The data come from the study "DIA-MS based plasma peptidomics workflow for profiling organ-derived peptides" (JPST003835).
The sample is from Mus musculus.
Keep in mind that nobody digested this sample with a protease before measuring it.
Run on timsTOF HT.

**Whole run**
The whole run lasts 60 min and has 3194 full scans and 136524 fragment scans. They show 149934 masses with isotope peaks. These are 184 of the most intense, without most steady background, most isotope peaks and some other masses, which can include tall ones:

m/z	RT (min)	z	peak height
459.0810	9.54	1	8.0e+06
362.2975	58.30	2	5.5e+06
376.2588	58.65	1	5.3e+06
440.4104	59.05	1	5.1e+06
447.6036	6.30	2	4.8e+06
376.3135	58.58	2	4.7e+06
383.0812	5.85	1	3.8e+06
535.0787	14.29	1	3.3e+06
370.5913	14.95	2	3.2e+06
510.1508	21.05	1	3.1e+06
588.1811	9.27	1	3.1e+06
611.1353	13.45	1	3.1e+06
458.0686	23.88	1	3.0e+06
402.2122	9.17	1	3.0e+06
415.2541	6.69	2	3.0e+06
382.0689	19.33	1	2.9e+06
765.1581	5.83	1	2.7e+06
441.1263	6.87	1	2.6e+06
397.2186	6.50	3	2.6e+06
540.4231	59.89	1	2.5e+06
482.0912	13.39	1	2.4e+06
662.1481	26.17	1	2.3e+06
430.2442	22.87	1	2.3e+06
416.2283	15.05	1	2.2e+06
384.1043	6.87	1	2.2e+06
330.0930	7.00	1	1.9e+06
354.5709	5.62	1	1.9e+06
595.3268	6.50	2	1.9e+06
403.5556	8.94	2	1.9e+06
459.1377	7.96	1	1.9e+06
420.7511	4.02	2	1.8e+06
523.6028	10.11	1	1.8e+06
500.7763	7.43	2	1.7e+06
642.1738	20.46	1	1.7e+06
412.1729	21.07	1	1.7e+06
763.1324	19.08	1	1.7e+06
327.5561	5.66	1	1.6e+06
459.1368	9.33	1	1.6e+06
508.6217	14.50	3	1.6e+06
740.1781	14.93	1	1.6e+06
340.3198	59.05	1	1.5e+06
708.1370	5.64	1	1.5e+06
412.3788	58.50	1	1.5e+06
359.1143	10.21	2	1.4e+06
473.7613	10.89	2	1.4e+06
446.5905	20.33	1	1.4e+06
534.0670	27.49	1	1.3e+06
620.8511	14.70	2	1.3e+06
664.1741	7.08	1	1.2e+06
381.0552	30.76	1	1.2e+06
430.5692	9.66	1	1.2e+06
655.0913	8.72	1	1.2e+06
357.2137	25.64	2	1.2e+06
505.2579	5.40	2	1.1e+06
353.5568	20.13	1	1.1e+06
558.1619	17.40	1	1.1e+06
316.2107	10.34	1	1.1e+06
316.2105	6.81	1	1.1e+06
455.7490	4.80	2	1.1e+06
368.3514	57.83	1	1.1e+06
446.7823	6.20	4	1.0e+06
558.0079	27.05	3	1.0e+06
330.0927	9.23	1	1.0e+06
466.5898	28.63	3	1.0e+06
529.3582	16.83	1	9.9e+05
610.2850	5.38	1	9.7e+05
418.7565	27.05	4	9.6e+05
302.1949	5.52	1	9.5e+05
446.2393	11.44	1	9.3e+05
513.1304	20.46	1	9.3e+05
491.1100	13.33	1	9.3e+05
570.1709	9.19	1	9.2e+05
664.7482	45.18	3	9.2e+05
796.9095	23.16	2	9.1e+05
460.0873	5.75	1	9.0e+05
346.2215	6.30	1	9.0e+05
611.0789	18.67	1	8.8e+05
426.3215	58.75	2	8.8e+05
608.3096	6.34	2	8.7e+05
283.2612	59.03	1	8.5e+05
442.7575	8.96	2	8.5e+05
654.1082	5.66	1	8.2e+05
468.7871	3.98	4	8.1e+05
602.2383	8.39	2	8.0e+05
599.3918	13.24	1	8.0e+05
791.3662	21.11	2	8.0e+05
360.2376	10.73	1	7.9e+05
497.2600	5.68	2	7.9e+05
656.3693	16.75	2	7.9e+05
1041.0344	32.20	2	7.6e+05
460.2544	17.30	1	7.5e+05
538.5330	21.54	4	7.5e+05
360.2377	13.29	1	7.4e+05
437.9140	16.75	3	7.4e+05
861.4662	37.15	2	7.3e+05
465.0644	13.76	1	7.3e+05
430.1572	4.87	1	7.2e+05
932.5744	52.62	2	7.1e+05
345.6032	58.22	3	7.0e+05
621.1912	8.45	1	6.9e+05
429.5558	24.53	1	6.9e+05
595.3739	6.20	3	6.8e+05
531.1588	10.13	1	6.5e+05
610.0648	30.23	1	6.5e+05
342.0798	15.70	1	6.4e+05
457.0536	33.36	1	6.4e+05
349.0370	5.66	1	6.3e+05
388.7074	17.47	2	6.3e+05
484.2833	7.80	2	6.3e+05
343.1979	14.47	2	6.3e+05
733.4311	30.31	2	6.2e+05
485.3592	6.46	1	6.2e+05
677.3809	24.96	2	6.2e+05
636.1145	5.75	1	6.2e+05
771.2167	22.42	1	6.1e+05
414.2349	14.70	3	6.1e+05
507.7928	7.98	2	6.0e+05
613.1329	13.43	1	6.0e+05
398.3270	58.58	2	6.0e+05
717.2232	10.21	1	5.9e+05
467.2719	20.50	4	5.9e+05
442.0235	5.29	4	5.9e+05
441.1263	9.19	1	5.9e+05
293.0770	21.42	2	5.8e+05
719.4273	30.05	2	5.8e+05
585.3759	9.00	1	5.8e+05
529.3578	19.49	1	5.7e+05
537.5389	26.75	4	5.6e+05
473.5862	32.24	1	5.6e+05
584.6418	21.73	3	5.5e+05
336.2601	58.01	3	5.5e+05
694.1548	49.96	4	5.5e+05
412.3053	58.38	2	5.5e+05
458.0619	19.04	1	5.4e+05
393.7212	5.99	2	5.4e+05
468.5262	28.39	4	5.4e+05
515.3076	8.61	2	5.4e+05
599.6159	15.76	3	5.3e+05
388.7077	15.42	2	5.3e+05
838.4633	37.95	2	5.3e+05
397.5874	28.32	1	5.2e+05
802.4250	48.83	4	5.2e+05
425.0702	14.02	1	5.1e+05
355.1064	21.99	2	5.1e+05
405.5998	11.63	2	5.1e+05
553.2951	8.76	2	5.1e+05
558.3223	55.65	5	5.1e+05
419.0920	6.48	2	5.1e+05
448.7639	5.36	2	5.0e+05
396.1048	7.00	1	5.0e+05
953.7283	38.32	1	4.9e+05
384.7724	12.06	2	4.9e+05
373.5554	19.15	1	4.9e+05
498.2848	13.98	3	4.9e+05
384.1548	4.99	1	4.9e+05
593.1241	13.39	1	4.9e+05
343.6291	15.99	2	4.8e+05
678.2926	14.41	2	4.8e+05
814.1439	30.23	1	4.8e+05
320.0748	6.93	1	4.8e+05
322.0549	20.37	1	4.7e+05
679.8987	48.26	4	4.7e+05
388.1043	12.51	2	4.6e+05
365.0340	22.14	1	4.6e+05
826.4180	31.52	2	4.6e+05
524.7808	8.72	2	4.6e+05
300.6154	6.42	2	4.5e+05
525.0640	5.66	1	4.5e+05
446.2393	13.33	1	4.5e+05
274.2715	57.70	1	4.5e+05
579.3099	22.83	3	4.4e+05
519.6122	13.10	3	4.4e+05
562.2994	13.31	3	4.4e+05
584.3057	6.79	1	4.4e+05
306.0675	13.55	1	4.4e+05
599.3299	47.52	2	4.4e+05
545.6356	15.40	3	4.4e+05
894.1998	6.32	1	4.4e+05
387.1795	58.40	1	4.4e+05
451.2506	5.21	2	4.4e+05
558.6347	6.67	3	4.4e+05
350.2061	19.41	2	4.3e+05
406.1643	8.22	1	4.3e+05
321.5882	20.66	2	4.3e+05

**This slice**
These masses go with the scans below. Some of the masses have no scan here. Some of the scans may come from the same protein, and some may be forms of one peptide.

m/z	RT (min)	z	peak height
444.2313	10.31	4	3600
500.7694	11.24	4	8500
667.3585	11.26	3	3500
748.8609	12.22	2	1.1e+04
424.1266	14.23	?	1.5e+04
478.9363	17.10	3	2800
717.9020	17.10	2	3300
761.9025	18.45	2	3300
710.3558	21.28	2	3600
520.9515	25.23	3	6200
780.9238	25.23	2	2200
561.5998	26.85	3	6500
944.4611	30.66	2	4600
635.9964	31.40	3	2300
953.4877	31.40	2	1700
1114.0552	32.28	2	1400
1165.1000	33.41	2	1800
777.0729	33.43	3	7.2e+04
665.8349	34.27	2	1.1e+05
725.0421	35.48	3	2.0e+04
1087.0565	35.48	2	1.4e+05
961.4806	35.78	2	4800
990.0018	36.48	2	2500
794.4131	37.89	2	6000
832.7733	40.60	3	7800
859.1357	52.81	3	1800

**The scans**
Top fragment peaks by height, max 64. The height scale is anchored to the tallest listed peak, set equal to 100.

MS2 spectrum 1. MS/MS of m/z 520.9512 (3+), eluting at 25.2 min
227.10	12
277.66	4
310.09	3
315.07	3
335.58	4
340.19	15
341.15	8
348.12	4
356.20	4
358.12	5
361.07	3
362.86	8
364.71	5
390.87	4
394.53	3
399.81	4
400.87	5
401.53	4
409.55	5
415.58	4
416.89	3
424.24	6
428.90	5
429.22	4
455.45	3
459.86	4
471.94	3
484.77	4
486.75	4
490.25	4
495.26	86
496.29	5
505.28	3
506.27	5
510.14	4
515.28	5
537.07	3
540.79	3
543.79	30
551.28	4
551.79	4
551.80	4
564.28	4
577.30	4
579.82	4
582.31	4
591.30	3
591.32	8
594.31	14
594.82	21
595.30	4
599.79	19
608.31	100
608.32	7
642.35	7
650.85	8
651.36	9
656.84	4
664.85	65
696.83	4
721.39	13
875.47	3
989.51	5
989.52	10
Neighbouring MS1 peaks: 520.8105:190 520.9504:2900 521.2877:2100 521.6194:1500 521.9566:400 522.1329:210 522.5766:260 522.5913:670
Proposed peptide: KERAAATFNPELIT
Estimated confidence: high
Other candidates: -
Source protein: Peroxisomal acyl-coenzyme A oxidase 1 (Acox1, Q9R0H0)
Peak labels: 227.10 -> internal-PE; 340.19 -> internal-PEL; 341.15 -> internal-NPE; 364.71 -> b(7)++; 486.75 -> b(9)-NH3++; 495.26 -> b(9)++; 515.28 -> precursor-NH3+++; 543.79 -> b(10)++; 599.79 -> b(11)-NH3++; 608.31 -> b(11)++; 664.85 -> b(12)++; 721.39 -> b(13)++; 875.47 -> b(8); 989.52 -> b(9)

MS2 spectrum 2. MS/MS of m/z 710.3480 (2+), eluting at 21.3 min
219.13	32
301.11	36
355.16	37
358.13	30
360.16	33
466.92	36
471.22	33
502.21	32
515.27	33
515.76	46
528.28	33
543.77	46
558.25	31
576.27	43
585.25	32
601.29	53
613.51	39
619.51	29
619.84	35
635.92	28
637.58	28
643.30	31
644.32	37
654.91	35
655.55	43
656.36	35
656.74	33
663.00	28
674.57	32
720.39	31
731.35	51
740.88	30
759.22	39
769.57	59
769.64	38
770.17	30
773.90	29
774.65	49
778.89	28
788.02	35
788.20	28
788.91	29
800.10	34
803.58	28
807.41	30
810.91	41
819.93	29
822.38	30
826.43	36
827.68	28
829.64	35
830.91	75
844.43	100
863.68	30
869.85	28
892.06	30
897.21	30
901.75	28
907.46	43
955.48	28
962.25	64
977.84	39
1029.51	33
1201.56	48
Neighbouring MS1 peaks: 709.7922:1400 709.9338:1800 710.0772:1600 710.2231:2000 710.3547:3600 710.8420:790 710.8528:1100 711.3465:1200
Proposed peptide: MRINESIGQGDLS
Estimated confidence: high
Other candidates: -
Source protein: Peroxisomal acyl-coenzyme A oxidase 1 (Acox1, Q9R0H0)
Peak labels: 219.13 -> y(2); 301.11 -> internal-QGD; 358.13 -> internal-GQGD; 502.21 -> y(5)-NH3; 515.27 -> b(4); 543.77 -> b(10)++; 558.25 -> y(6)-H2O; 576.27 -> y(6); 601.29 -> b(11)++; 644.32 -> b(5); 731.35 -> b(6); 826.43 -> b(7)-H2O; 844.43 -> b(7); 1029.51 -> b(9); 1201.56 -> b(11)

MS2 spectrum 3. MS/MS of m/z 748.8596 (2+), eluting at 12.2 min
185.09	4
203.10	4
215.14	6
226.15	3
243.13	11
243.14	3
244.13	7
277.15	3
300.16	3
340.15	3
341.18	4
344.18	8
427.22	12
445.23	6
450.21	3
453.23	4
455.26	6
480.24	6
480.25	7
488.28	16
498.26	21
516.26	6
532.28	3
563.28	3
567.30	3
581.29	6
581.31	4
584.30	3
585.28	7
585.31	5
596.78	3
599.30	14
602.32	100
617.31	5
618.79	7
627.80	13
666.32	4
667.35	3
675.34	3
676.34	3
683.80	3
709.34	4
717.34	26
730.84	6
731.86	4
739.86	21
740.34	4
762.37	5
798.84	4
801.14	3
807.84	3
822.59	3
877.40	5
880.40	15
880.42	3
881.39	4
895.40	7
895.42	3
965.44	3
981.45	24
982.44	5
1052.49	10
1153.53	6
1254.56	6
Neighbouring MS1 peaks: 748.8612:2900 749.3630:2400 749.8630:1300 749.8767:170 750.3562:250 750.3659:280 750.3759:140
Proposed peptide: LETTATYDPKTQE
Estimated confidence: high
Other candidates: -
Source protein: Peroxisomal acyl-coenzyme A oxidase 1 (Acox1, Q9R0H0)
Peak labels: 215.14 -> a(2); 226.15 -> internal-PK; 243.13 -> b(2); 341.18 -> internal-DPK; 344.18 -> b(3); 427.22 -> b(4)-H2O; 445.23 -> b(4); 455.26 -> internal-PKTQ; 498.26 -> b(5)-H2O; 516.26 -> b(5); 584.30 -> y(5)-H2O; 585.28 -> y(5)-NH3; 599.30 -> b(6)-H2O; 602.32 -> y(5); 617.31 -> b(6); 618.79 -> y(11)-H2O++; 627.80 -> y(11)++; 666.32 -> b(12)-H2O++; 675.34 -> b(12)++; 683.80 -> y(12)-NH3++; 717.34 -> y(6); 739.86 -> precursor-H2O++; 740.34 -> precursor-NH3++; 762.37 -> b(7)-H2O; 877.40 -> b(8)-H2O; 880.40 -> y(7); 895.40 -> b(8); 981.45 -> y(8); 1052.49 -> y(9); 1153.53 -> y(10); 1254.56 -> y(11)

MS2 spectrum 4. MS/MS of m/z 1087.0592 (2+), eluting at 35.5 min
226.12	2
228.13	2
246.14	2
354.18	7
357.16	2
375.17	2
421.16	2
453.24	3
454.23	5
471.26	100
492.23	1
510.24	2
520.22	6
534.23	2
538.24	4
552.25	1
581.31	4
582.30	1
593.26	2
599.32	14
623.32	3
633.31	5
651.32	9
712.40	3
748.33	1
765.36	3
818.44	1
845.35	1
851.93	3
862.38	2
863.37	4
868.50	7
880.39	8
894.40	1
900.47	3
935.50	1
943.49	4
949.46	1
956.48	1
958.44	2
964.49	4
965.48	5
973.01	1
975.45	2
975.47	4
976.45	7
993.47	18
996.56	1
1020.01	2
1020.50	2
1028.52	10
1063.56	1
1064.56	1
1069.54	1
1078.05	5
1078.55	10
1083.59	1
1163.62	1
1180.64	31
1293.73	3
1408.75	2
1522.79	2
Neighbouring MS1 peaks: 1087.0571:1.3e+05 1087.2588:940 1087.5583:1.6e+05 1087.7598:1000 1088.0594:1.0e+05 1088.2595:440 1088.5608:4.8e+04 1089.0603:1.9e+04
Proposed peptide: GMVSYLNDLPSQRIQPQQV
Estimated confidence: high
Other candidates: -
Source protein: Peroxisomal acyl-coenzyme A oxidase 1 (Acox1, Q9R0H0)
Peak labels: 228.13 -> y(2)-H2O; 246.14 -> y(2); 354.18 -> internal-QPQ; 357.16 -> b(4)-H2O; 375.17 -> b(4); 453.24 -> y(4)-H2O; 454.23 -> y(4)-NH3; 471.26 -> y(4); 510.24 -> a(5); 520.22 -> b(5)-H2O; 538.24 -> b(5); 599.32 -> y(5); 623.32 -> a(6); 633.31 -> b(6)-H2O; 651.32 -> b(6); 712.40 -> y(6); 748.33 -> b(7)-NH3; 765.36 -> b(7); 818.44 -> y(14)++; 851.93 -> b(15)++; 862.38 -> b(8)-H2O; 863.37 -> b(8)-NH3; 868.50 -> y(7); 880.39 -> b(8); 943.49 -> y(16)++; 964.49 -> b(17)++; 965.48 -> a(9); 975.47 -> b(9)-H2O; 976.45 -> b(9)-NH3; 993.47 -> b(9); 996.56 -> y(8); 1020.01 -> b(18)-NH3++; 1028.52 -> b(18)++; 1078.05 -> precursor-H2O++; 1078.55 -> precursor-NH3++; 1083.59 -> y(9); 1163.62 -> y(10)-NH3; 1180.64 -> y(10); 1293.73 -> y(11); 1408.75 -> y(12); 1522.79 -> y(13)

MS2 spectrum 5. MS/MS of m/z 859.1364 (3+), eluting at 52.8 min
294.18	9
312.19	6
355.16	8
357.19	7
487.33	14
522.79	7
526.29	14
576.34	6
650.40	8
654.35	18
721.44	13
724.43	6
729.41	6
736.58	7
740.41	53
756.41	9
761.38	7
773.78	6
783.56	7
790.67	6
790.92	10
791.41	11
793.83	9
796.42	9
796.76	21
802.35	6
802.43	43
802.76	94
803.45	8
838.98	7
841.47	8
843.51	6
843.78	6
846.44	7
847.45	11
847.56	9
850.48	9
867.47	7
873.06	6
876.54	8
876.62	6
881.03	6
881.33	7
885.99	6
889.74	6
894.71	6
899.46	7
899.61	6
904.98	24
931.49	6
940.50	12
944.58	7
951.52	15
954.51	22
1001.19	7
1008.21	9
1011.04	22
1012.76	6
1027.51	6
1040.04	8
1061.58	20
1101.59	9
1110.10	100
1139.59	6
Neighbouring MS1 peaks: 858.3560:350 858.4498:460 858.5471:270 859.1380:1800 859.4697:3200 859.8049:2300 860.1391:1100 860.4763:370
Proposed peptide: AVWPTLVDINSLDSLTEAYKLRA
Estimated confidence: high
Other candidates: -
Source protein: Peroxisomal acyl-coenzyme A oxidase 1 (Acox1, Q9R0H0)
Peak labels: 294.18 -> internal-PTL-H2O; 312.19 -> internal-PTL; 357.19 -> b(3); 487.33 -> y(4); 526.29 -> internal-PTLVD; 576.34 -> y(10)++; 650.40 -> y(5); 721.44 -> y(6); 740.41 -> y(20)+++; 790.92 -> y(14)++; 802.43 -> y(21)+++; 802.76 -> y(21)+++ M+1; 847.45 -> y(15)++; 850.48 -> y(7); 904.98 -> y(16)++; 951.52 -> y(8); 954.51 -> y(17)++; 1011.04 -> y(18)++; 1061.58 -> y(19)++; 1101.59 -> y(20)-NH3++; 1110.10 -> y(20)++

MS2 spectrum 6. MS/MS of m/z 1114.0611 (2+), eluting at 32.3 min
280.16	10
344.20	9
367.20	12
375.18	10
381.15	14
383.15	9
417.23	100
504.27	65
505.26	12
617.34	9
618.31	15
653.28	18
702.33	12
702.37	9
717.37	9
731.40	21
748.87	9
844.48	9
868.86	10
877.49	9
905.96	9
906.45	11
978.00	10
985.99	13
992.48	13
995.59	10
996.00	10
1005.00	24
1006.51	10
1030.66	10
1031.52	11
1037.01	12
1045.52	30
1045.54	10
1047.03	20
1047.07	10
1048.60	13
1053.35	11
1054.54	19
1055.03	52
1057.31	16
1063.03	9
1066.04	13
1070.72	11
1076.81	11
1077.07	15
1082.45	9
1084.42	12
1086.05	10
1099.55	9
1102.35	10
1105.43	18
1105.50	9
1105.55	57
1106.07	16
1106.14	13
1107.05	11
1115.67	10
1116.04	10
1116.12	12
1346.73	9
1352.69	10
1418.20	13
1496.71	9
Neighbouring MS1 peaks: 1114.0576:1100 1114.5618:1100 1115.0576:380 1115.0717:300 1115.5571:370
Proposed peptide: TTATYDPKTQEFILNSPTVT
Estimated confidence: fairly high
Other candidates: -
Source protein: Peroxisomal acyl-coenzyme A oxidase 1 (Acox1, Q9R0H0)
Peak labels: 375.18 -> b(4); 417.23 -> y(4); 504.27 -> y(5); 618.31 -> y(6); 653.28 -> b(6); 731.40 -> y(7); 748.87 -> b(13)++; 844.48 -> y(8); 905.96 -> b(16)++; 996.00 -> b(18)-H2O++; 1005.00 -> b(18)++; 1045.52 -> b(19)-H2O++; 1054.54 -> b(19)++; 1055.03 -> y(19)-NH3++; 1105.55 -> precursor-NH3++; 1496.71 -> b(13)

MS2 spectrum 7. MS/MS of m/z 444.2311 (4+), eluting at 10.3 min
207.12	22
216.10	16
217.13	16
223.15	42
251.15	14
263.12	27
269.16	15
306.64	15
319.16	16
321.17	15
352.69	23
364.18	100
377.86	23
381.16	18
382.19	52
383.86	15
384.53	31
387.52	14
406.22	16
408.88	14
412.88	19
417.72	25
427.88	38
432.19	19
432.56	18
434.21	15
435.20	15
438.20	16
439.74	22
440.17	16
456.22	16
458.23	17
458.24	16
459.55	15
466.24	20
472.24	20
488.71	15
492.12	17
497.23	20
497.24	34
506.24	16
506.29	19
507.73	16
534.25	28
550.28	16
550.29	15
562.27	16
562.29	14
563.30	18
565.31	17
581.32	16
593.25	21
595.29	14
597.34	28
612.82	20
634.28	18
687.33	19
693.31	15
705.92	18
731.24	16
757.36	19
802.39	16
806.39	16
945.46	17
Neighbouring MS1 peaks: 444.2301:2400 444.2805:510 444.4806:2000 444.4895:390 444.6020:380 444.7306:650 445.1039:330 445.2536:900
Proposed peptide: HIMPAHQQPHSQLLH
Estimated confidence: high
Other candidates: -
Source protein: Ubiquitin-associated protein 2 (Ubap2, Q91VX2)
Peak labels: 223.15 -> a(2); 251.15 -> b(2); 364.18 -> b(3)-H2O; 382.19 -> b(3); 408.88 -> y(10)+++; 432.56 -> y(11)+++; 466.24 -> internal-HSQL; 472.24 -> b(8)++; 550.28 -> b(5); 562.27 -> internal-PAHQQ; 563.30 -> internal-PHSQL; 597.34 -> y(5); 612.82 -> y(10)++; 687.33 -> b(6)

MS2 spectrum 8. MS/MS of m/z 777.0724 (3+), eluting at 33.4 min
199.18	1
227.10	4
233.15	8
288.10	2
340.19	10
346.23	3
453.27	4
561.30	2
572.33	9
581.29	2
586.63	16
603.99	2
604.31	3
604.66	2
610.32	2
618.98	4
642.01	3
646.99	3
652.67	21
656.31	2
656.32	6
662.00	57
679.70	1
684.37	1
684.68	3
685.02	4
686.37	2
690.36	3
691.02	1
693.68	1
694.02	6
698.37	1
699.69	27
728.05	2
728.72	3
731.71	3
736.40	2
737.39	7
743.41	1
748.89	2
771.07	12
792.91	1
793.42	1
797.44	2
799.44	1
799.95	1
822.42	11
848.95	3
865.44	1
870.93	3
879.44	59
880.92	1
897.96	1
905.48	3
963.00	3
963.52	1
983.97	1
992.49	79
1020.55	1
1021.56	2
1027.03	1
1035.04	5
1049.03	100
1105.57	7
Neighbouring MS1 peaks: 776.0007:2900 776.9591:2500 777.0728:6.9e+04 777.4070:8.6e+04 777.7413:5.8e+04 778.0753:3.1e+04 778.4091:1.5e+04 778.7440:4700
Compared with scan 1, this peptide measures about 768.36 Da heavier. Moved by the same mass, divided by the ion's charge: scan 1's b(7)++ to 748.89 (b(13)++ here), b(9)++ to 879.44 (b(15)++ here), b(11)++ to 992.49 (b(17)++ here), b(12)++ to 1049.03 (b(18)++ here), b(13)++ to 1105.57 (b(19)++ here).
Proposed peptide: [Acetyl]-MNPDLRKERAAATFNPELIT
Estimated confidence: fairly high
Other candidates: -
Source protein: Peroxisomal acyl-coenzyme A oxidase 1 (Acox1, Q9R0H0)
Peak labels: 227.10 -> internal-PE; 233.15 -> y(2); 288.10 -> b(2); 340.19 -> internal-PEL; 346.23 -> y(3); 453.27 -> internal-PELI; 572.33 -> y(5); 686.37 -> y(6); 698.37 -> b(12)++; 748.89 -> b(13)++; 771.07 -> precursor-H2O+++; 822.42 -> b(14)++; 870.93 -> b(15)-NH3++; 879.44 -> b(15)++; 983.97 -> b(17)-NH3++; 992.49 -> b(17)++; 1021.56 -> y(18)++; 1049.03 -> b(18)++; 1105.57 -> b(19)++

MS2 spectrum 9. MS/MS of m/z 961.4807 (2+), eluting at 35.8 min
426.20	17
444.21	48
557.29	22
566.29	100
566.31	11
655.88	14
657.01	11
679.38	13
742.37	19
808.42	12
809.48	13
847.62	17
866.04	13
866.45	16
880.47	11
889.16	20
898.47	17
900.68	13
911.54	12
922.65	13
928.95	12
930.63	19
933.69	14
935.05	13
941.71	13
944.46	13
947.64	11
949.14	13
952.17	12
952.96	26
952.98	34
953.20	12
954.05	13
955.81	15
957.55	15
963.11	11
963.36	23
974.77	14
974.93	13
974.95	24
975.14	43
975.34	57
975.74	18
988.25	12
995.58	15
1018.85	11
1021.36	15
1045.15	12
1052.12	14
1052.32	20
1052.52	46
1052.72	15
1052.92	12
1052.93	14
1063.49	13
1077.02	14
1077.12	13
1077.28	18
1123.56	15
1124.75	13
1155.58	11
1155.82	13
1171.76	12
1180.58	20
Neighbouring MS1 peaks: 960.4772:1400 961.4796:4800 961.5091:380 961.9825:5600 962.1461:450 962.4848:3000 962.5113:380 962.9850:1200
Proposed peptide: INESIGQGDLSELPELHA
Estimated confidence: fairly high
Other candidates: -
Source protein: Peroxisomal acyl-coenzyme A oxidase 1 (Acox1, Q9R0H0)
Peak labels: 426.20 -> b(4)-H2O; 444.21 -> b(4); 557.29 -> b(5); 566.29 -> y(5); 679.38 -> y(6); 742.37 -> b(7); 808.42 -> y(7); 952.96 -> precursor-NH3++; 1123.56 -> y(10); 1180.58 -> y(11)

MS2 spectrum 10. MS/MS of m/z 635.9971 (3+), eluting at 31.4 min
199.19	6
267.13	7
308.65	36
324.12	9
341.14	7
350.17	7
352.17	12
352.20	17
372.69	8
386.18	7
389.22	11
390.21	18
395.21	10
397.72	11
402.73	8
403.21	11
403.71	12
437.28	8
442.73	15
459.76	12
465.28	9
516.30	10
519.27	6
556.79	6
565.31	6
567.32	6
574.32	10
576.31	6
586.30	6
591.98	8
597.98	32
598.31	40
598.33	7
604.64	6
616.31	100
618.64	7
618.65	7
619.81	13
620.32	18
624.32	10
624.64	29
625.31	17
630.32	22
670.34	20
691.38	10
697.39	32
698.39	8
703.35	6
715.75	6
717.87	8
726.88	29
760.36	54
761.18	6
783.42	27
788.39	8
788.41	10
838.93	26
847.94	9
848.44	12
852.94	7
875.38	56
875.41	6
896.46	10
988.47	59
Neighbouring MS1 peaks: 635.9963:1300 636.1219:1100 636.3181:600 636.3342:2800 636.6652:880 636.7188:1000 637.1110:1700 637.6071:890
Proposed peptide: NPELITHILDGSPENTR
Estimated confidence: high
Other candidates: -
Source protein: Peroxisomal acyl-coenzyme A oxidase 1 (Acox1, Q9R0H0)
Peak labels: 308.65 -> y(5)++; 324.12 -> b(3)-NH3; 341.14 -> b(3); 352.17 -> y(6)++; 352.20 -> internal-ITH; 390.21 -> y(3); 403.21 -> b(7)++; 459.76 -> b(8)++; 465.28 -> internal-LITH; 516.30 -> b(9)++; 565.31 -> b(10)-NH3++; 567.32 -> b(5); 597.98 -> y(16)+++; 598.31 -> y(16)+++ M+1; 616.31 -> y(5); 619.81 -> y(11)++; 620.32 -> y(11)++ M+1; 630.32 -> precursor-NH3+++; 670.34 -> y(12)++; 691.38 -> internal-PELITH; 703.35 -> y(6); 717.87 -> y(13)-H2O++; 726.88 -> y(13)++; 760.36 -> y(7); 783.42 -> y(14)++; 788.39 -> b(7)-NH3; 838.93 -> y(15)-H2O++; 847.94 -> y(15)++; 848.44 -> y(15)++ M+1; 875.38 -> y(8); 896.46 -> y(16)++; 988.47 -> y(9)

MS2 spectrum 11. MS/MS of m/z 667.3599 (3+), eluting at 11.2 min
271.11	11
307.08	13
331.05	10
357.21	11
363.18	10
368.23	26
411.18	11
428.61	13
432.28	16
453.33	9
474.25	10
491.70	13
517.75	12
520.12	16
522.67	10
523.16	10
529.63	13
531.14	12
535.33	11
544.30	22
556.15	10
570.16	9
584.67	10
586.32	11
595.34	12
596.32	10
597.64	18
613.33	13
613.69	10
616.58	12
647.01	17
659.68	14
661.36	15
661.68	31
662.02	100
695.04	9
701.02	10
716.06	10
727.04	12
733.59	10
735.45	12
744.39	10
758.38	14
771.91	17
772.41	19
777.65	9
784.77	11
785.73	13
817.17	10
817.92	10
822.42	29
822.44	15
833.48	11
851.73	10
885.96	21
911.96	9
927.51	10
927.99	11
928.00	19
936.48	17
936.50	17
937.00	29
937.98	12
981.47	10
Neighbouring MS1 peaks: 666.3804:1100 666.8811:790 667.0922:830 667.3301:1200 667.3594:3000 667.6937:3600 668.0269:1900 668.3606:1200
Proposed peptide: KTEVHESYYKHLKPLQ
Estimated confidence: high
Other candidates: -
Source protein: Peroxisomal acyl-coenzyme A oxidase 1 (Acox1, Q9R0H0)
Peak labels: 357.21 -> y(3); 368.23 -> y(6)++; 432.28 -> y(7)++; 595.34 -> y(9)++; 661.36 -> precursor-H2O+++; 661.68 -> precursor-NH3+++; 735.45 -> y(6); 758.38 -> b(12)++; 771.91 -> y(12)++; 772.41 -> y(12)++ M+1; 822.42 -> b(13)++; 885.96 -> y(14)++; 927.51 -> b(15)++; 928.00 -> b(15)++ M+1; 936.48 -> y(15)++

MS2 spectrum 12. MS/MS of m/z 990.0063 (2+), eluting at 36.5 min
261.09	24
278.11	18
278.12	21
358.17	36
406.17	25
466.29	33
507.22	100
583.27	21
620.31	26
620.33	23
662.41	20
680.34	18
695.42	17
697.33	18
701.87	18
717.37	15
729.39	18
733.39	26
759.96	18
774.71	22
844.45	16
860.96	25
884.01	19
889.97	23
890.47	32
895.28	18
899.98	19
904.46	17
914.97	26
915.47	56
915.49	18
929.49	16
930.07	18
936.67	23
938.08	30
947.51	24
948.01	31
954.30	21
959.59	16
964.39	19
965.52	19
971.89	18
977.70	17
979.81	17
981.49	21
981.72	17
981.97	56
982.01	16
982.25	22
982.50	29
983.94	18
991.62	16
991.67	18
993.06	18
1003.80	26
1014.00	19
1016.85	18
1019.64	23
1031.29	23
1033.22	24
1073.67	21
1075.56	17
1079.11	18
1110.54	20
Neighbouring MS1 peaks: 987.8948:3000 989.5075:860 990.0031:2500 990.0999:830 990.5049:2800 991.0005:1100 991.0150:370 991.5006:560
Proposed peptide: ISQKGGDFLEGNIITGAQM
Estimated confidence: fairly high
Other candidates: -
Source protein: Peroxisomal acyl-coenzyme A oxidase 1 (Acox1, Q9R0H0)
Peak labels: 261.09 -> y(2)-NH3; 278.11 -> y(2); 358.17 -> internal-KGGD; 406.17 -> y(4); 507.22 -> y(5); 620.31 -> y(6); 680.34 -> b(13)++; 733.39 -> y(7); 904.46 -> y(9); 915.47 -> b(18)++; 929.49 -> b(9)-NH3; 981.49 -> precursor-NH3++; 1075.56 -> b(10)

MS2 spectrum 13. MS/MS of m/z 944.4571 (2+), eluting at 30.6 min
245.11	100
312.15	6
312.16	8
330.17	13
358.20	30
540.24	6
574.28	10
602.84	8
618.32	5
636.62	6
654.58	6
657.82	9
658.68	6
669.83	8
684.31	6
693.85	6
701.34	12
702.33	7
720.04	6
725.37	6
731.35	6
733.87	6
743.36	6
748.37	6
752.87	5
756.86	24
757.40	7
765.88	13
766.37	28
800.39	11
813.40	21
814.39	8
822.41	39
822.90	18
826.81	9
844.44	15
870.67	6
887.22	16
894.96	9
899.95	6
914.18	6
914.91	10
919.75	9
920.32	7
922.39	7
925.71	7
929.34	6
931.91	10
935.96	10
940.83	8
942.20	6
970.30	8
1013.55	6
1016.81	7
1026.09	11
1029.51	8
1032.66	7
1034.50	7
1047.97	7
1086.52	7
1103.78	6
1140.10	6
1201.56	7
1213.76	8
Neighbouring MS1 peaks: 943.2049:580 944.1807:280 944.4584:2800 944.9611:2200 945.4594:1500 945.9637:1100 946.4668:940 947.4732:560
Against scan 2, this peptide measures about 468.22 Da heavier. Shared peaks include that scan's b(6), b(7), b(9) and b(11).
Proposed peptide: MRINESIGQGDLSELPE
Estimated confidence: high
Other candidates: -
Source protein: Peroxisomal acyl-coenzyme A oxidase 1 (Acox1, Q9R0H0)
Peak labels: 245.11 -> y(2); 312.15 -> internal-ESI-H2O; 330.17 -> internal-ESI; 358.20 -> y(3); 574.28 -> y(5); 657.82 -> b(12)++; 701.34 -> b(13)++; 731.35 -> b(6); 756.86 -> b(14)-H2O++; 765.88 -> b(14)++; 813.40 -> b(15)-H2O++; 822.41 -> b(15)++; 844.44 -> b(7); 935.96 -> precursor-NH3++; 1029.51 -> b(9); 1086.52 -> b(10); 1201.56 -> b(11)

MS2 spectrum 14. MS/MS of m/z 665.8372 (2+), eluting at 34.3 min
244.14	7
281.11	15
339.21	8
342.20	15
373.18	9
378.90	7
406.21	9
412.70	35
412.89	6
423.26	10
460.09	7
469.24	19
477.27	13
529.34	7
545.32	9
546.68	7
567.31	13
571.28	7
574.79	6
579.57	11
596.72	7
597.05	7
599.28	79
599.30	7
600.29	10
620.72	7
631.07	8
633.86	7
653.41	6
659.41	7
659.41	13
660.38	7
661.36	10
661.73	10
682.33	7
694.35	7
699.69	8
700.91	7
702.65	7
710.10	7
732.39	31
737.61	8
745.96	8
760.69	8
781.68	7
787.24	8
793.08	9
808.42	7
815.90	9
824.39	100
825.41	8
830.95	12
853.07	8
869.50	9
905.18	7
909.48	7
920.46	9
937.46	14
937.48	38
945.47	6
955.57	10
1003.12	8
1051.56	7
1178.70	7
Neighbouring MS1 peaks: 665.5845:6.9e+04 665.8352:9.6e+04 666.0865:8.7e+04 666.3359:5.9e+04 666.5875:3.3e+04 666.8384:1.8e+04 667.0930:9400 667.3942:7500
Proposed peptide: RSEPEPQILDF
Estimated confidence: high
Other candidates: -
Source protein: Peroxisomal acyl-coenzyme A oxidase 1 (Acox1, Q9R0H0)
Peak labels: 244.14 -> b(2); 281.11 -> y(2); 342.20 -> internal-ILD; 373.18 -> b(3); 412.70 -> b(7)++; 469.24 -> b(8)++; 567.31 -> internal-PQILD; 571.28 -> a(5); 599.28 -> b(5); 732.39 -> y(6); 824.39 -> b(7); 909.48 -> a(8); 937.48 -> b(8)

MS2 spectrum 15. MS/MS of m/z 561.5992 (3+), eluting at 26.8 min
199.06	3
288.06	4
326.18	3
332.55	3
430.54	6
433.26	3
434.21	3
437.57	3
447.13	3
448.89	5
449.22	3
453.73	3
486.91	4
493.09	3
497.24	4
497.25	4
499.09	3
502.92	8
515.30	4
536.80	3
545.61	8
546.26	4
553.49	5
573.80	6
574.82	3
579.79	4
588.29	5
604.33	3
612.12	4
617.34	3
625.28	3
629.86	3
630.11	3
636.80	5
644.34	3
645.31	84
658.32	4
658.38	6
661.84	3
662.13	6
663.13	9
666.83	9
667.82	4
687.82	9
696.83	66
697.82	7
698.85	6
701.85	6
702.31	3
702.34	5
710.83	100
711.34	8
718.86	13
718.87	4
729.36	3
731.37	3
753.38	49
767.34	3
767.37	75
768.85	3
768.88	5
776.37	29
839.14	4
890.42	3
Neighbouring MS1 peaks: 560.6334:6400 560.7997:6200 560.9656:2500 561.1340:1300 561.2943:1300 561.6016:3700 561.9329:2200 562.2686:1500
Proposed peptide: MDNYRIPRENMLM
Estimated confidence: high
Other candidates: -
Source protein: Peroxisomal acyl-coenzyme A oxidase 1 (Acox1, Q9R0H0)
Peak labels: 434.21 -> internal-NYR; 588.29 -> b(9)++; 636.80 -> b(10)-NH3++; 645.31 -> b(10)++; 661.84 -> y(10)++; 702.31 -> b(11)-NH3++; 710.83 -> b(11)++; 718.86 -> y(11)++; 767.37 -> b(12)++; 776.37 -> y(12)++; 890.42 -> b(7)

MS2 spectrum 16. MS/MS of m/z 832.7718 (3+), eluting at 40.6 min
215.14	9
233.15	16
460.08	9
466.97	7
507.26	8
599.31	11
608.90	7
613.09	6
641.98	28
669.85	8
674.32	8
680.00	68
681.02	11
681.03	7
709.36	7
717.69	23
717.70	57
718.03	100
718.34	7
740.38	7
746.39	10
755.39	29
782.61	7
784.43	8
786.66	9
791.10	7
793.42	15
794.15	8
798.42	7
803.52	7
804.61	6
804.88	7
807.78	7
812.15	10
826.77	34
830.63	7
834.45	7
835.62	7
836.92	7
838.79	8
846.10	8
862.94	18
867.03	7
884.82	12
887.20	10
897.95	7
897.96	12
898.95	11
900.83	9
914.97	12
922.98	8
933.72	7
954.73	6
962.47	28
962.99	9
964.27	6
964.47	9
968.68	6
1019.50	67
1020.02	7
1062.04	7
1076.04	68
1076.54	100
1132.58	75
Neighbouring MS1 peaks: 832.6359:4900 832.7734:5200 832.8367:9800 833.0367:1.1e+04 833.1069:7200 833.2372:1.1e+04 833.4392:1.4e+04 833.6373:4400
Proposed peptide: [Acetyl]-TSRRWFHPNITGVEAENLLLT
Estimated confidence: fairly high
Other candidates: -
Source protein: Tyrosine-protein phosphatase non-receptor type 11 (Ptpn11, P35235)
Peak labels: 215.14 -> y(2)-H2O; 233.15 -> y(2); 507.26 -> b(7)++; 826.77 -> precursor-H2O+++; 897.96 -> b(15)++; 962.47 -> b(16)++; 1019.50 -> b(17)++; 1076.04 -> b(18)++; 1076.54 -> b(18)++ M+1; 1132.58 -> b(19)++

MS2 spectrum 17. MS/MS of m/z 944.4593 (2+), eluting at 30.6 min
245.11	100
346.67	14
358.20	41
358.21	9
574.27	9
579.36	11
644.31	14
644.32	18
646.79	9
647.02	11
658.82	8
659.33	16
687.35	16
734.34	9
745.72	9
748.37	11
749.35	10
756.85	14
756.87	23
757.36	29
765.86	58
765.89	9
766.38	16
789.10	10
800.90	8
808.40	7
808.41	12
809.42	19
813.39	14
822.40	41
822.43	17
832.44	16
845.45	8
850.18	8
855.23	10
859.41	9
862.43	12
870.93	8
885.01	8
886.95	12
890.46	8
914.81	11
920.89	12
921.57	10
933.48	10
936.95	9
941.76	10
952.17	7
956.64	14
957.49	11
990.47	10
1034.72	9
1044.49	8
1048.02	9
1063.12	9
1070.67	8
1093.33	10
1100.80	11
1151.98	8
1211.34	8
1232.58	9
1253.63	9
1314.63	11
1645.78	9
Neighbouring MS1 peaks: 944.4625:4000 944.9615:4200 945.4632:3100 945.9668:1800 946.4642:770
Same precursor as scan 13 and at about the same time. The peaks in common include that scan's b(14)++, b(15)++, y(2), y(3) and y(5).
Proposed peptide: MRINESIGQGDLSELPE
Estimated confidence: high
Other candidates: -
Source protein: Peroxisomal acyl-coenzyme A oxidase 1 (Acox1, Q9R0H0)
Peak labels: 245.11 -> y(2); 358.20 -> y(3); 574.27 -> y(5); 644.32 -> b(5); 687.35 -> y(6); 756.85 -> b(14)-H2O++; 757.36 -> b(14)-NH3++; 765.86 -> b(14)++; 813.39 -> b(15)-H2O++; 822.40 -> b(15)++; 859.41 -> y(8); 862.43 -> b(16)-NH3++; 870.93 -> b(16)++; 1044.49 -> y(10); 1314.63 -> b(12)

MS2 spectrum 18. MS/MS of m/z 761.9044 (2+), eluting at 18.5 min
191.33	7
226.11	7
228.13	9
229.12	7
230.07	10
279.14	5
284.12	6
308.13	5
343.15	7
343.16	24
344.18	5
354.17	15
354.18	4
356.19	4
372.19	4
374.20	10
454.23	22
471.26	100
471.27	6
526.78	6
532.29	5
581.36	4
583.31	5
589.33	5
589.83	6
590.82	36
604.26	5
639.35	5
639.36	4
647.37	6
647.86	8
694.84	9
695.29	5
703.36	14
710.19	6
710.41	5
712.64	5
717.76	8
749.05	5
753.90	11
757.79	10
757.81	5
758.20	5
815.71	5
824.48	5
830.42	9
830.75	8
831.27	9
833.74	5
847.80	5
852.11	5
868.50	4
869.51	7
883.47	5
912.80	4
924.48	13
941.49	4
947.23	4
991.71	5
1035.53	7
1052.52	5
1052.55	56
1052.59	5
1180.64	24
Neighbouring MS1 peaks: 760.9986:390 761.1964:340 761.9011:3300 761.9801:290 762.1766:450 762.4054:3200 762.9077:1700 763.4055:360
Compared with scan 4, this peptide measures about 650.31 Da lighter. Recurring here: scan 4's y(4), y(7) and y(10). Shifted by that mass, divided by the ion's charge: scan 4's b(8) to 230.07 (b(2) here), b(9) to 343.16 (b(3) here), b(15)++ to 526.78 (b(9)++ here), b(18)++ to 703.36 (b(12)++ here).
Proposed peptide: NDLPSQRIQPQQV
Estimated confidence: high
Other candidates: -
Source protein: Peroxisomal acyl-coenzyme A oxidase 1 (Acox1, Q9R0H0)
Peak labels: 228.13 -> y(2)-H2O; 229.12 -> y(2)-NH3; 230.07 -> b(2); 343.16 -> b(3); 356.19 -> y(3)-H2O; 374.20 -> y(3); 454.23 -> y(4)-NH3; 471.26 -> y(4); 526.78 -> b(9)++; 590.82 -> y(10)++; 647.37 -> y(11)++; 694.84 -> b(12)-NH3++; 703.36 -> b(12)++; 868.50 -> y(7); 924.48 -> b(8); 1035.53 -> b(9)-NH3; 1052.55 -> b(9); 1180.64 -> y(10)

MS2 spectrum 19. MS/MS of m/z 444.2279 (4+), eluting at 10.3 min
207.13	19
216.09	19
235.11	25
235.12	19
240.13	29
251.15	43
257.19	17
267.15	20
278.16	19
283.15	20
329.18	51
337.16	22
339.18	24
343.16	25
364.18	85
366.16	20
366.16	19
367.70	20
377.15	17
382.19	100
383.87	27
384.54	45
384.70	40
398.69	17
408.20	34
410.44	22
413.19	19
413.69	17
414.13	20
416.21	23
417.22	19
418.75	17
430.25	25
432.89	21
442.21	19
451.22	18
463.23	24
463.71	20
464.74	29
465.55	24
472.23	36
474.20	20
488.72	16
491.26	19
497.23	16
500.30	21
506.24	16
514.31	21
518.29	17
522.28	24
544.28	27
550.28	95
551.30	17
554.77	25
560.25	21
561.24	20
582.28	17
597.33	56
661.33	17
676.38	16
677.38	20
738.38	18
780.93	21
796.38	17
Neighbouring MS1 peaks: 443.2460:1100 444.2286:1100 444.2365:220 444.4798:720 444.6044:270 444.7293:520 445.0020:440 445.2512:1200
Same precursor as scan 7 and at about the same time. The peaks in common include that scan's b(2), b(3), b(5), b(8)++ and y(5).
Proposed peptide: HIMPAHQQPHSQLLH
Estimated confidence: high
Other candidates: -
Source protein: Ubiquitin-associated protein 2 (Ubap2, Q91VX2)
Peak labels: 240.13 -> b(4)++; 251.15 -> b(2); 329.18 -> internal-SQL; 337.16 -> internal-AHQ; 364.18 -> b(3)-H2O; 367.70 -> y(6)++; 382.19 -> b(3); 408.20 -> b(7)++; 463.23 -> b(8)-H2O++; 463.71 -> b(8)-NH3++; 472.23 -> b(8)++; 522.28 -> a(5); 544.28 -> y(9)++; 550.28 -> b(5); 597.33 -> y(5); 676.38 -> internal-PHSQLL

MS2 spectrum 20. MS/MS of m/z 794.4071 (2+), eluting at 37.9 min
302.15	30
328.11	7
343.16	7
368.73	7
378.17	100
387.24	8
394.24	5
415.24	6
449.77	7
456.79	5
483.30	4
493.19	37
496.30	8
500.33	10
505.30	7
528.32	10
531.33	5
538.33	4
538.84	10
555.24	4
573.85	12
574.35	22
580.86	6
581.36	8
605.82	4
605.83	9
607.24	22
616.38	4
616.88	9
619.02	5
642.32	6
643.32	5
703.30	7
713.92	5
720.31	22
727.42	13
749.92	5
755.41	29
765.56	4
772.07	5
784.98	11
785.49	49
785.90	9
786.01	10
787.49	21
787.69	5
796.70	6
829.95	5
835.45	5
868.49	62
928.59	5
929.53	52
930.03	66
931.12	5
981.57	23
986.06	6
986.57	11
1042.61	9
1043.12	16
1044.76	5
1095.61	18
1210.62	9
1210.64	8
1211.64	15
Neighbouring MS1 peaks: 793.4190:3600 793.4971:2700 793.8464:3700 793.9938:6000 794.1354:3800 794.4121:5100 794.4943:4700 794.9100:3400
Proposed peptide: REIENLILNDPDF
Estimated confidence: high
Other candidates: -
Source protein: Peroxisomal acyl-coenzyme A oxidase 1 (Acox1, Q9R0H0)
Peak labels: 343.16 -> internal-LND; 378.17 -> y(3); 493.19 -> y(4); 605.82 -> b(10)++; 607.24 -> y(5); 642.32 -> b(5); 703.30 -> y(6)-NH3; 720.31 -> y(6); 755.41 -> b(6); 785.90 -> precursor-NH3++; 868.49 -> b(7); 981.57 -> b(8); 1095.61 -> b(9); 1210.64 -> b(10)

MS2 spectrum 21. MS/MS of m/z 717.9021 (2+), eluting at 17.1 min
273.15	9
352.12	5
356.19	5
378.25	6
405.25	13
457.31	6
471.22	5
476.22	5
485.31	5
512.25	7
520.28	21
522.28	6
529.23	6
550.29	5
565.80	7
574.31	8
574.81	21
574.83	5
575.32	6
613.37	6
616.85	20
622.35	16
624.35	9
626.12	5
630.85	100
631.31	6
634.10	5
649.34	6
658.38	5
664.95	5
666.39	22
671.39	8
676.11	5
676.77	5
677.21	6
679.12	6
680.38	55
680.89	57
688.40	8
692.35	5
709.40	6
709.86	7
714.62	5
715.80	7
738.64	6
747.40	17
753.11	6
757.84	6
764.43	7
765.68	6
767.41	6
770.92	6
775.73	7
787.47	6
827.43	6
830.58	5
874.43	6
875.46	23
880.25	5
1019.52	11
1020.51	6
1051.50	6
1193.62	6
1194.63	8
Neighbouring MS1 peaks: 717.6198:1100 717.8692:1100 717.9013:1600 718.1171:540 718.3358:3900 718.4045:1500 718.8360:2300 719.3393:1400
Proposed peptide: KIYDQVQSGKLVG
Estimated confidence: high
Other candidates: -
Source protein: Peroxisomal acyl-coenzyme A oxidase 1 (Acox1, Q9R0H0)
Peak labels: 356.19 -> internal-QVQ; 405.25 -> b(3); 471.22 -> internal-DQVQ; 520.28 -> b(4); 565.80 -> b(10)-NH3++; 574.31 -> b(10)++; 630.85 -> b(11)++; 631.31 -> b(5)-NH3; 671.39 -> b(12)-H2O++; 680.38 -> b(12)++; 680.89 -> b(12)++ M+1; 688.40 -> y(7); 709.40 -> precursor-NH3++; 747.40 -> b(6); 787.47 -> y(8); 875.46 -> b(7); 1019.52 -> b(9); 1193.62 -> y(11); 1194.63 -> y(11) M+1

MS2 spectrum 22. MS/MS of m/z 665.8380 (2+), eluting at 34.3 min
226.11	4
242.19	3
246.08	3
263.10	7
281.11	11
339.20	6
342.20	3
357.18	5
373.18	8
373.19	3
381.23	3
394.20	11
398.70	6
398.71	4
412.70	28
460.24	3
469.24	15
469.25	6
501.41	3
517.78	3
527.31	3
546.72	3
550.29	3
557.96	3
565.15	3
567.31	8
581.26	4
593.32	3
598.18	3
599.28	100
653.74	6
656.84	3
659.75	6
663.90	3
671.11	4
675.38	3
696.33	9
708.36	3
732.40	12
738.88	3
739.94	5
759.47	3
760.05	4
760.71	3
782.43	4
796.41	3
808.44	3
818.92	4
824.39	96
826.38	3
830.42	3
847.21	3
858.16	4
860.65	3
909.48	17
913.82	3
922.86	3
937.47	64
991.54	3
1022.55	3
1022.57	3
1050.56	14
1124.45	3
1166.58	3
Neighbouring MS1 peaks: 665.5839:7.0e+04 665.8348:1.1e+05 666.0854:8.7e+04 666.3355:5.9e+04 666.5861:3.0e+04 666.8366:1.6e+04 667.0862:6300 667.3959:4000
The same precursor as scan 14 and at about the same time. Recurring here: that scan's b(3), b(5), b(7), b(7)++, b(8), b(8)++, y(2) and y(6).
Proposed peptide: RSEPEPQILDF
Estimated confidence: high
Other candidates: -
Source protein: Peroxisomal acyl-coenzyme A oxidase 1 (Acox1, Q9R0H0)
Peak labels: 263.10 -> y(2)-H2O; 281.11 -> y(2); 339.20 -> internal-PQI; 373.18 -> b(3); 394.20 -> y(3); 412.70 -> b(7)++; 460.24 -> b(8)-H2O++; 469.24 -> b(8)++; 567.31 -> internal-PQILD; 581.26 -> b(5)-H2O; 599.28 -> b(5); 696.33 -> b(6); 732.40 -> y(6); 824.39 -> b(7); 909.48 -> a(8); 937.47 -> b(8); 1022.57 -> a(9); 1050.56 -> b(9)

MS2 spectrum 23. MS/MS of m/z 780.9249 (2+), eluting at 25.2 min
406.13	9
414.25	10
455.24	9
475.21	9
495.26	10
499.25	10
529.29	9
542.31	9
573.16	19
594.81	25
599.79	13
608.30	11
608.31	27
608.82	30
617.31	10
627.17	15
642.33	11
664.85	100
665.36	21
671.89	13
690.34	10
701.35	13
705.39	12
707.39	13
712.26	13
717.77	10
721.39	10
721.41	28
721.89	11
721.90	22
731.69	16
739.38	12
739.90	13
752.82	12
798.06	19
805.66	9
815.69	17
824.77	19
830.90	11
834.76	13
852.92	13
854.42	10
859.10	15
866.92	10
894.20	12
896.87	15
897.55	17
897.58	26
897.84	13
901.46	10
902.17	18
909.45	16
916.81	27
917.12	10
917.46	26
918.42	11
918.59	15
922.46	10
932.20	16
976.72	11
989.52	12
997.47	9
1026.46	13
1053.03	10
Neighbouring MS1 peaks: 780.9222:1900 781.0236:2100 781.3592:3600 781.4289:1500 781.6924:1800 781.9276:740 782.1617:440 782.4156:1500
Same neutral mass as scan 1, at another charge and at about the same time. Recurring here: scan 1's b(9), b(9)++, b(11)++, b(12)++ and b(13)++.
Proposed peptide: KERAAATFNPELIT
Estimated confidence: fairly high
Other candidates: -
Source protein: Peroxisomal acyl-coenzyme A oxidase 1 (Acox1, Q9R0H0)
Peak labels: 414.25 -> b(3); 495.26 -> b(9)++; 599.79 -> b(11)-NH3++; 608.31 -> b(11)++; 664.85 -> b(12)++; 721.39 -> b(13)++; 721.89 -> b(13)++ M+1; 917.46 -> y(8)-NH3; 989.52 -> b(9)

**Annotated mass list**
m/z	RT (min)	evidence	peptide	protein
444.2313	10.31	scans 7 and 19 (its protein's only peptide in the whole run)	HIMPAHQQPHSQLLH	Ubap2 (rests on one peptide)
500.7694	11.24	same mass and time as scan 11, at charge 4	KTEVHESYYKHLKPLQ	Acox1
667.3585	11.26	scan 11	KTEVHESYYKHLKPLQ	Acox1
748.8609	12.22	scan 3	LETTATYDPKTQE	Acox1
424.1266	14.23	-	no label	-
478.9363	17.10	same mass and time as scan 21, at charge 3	KIYDQVQSGKLVG	Acox1
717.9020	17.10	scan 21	KIYDQVQSGKLVG	Acox1
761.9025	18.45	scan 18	NDLPSQRIQPQQV	Acox1
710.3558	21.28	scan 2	MRINESIGQGDLS	Acox1
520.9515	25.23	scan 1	KERAAATFNPELIT	Acox1
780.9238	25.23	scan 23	KERAAATFNPELIT	Acox1
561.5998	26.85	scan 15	MDNYRIPRENMLM	Acox1
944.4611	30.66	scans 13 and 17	MRINESIGQGDLSELPE	Acox1
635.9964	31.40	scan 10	NPELITHILDGSPENTR	Acox1
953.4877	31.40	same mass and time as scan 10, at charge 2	NPELITHILDGSPENTR	Acox1
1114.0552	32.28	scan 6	TTATYDPKTQEFILNSPTVT	Acox1
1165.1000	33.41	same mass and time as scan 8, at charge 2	[Acetyl]-MNPDLRKERAAATFNPELIT	Acox1
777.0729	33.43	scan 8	[Acetyl]-MNPDLRKERAAATFNPELIT	Acox1
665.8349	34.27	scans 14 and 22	RSEPEPQILDF	Acox1
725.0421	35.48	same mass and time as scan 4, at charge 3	GMVSYLNDLPSQRIQPQQV	Acox1
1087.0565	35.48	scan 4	GMVSYLNDLPSQRIQPQQV	Acox1
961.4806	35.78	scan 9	INESIGQGDLSELPELHA	Acox1
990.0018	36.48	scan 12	ISQKGGDFLEGNIITGAQM	Acox1
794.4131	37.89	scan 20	REIENLILNDPDF	Acox1
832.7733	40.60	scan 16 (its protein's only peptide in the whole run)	[Acetyl]-TSRRWFHPNITGVEAENLLLT	Ptpn11 (rests on one peptide)
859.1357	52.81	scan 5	AVWPTLVDINSLDSLTEAYKLRA	Acox1

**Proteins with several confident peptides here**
- Scans 1, 2, 3, 4, 5, 6, 8, 9, 10, 11, 12, 13, 14, 15, 17, 18, 20, 21, 22 and 23: 17 peptides of Peroxisomal acyl-coenzyme A oxidase 1 (Acox1, Q9R0H0). These scans cover residues 1-31, 34-46, 150-171, 242-254, 314-324, 353-372, 437-491, 567-585 and 643-658 of its 661 residues.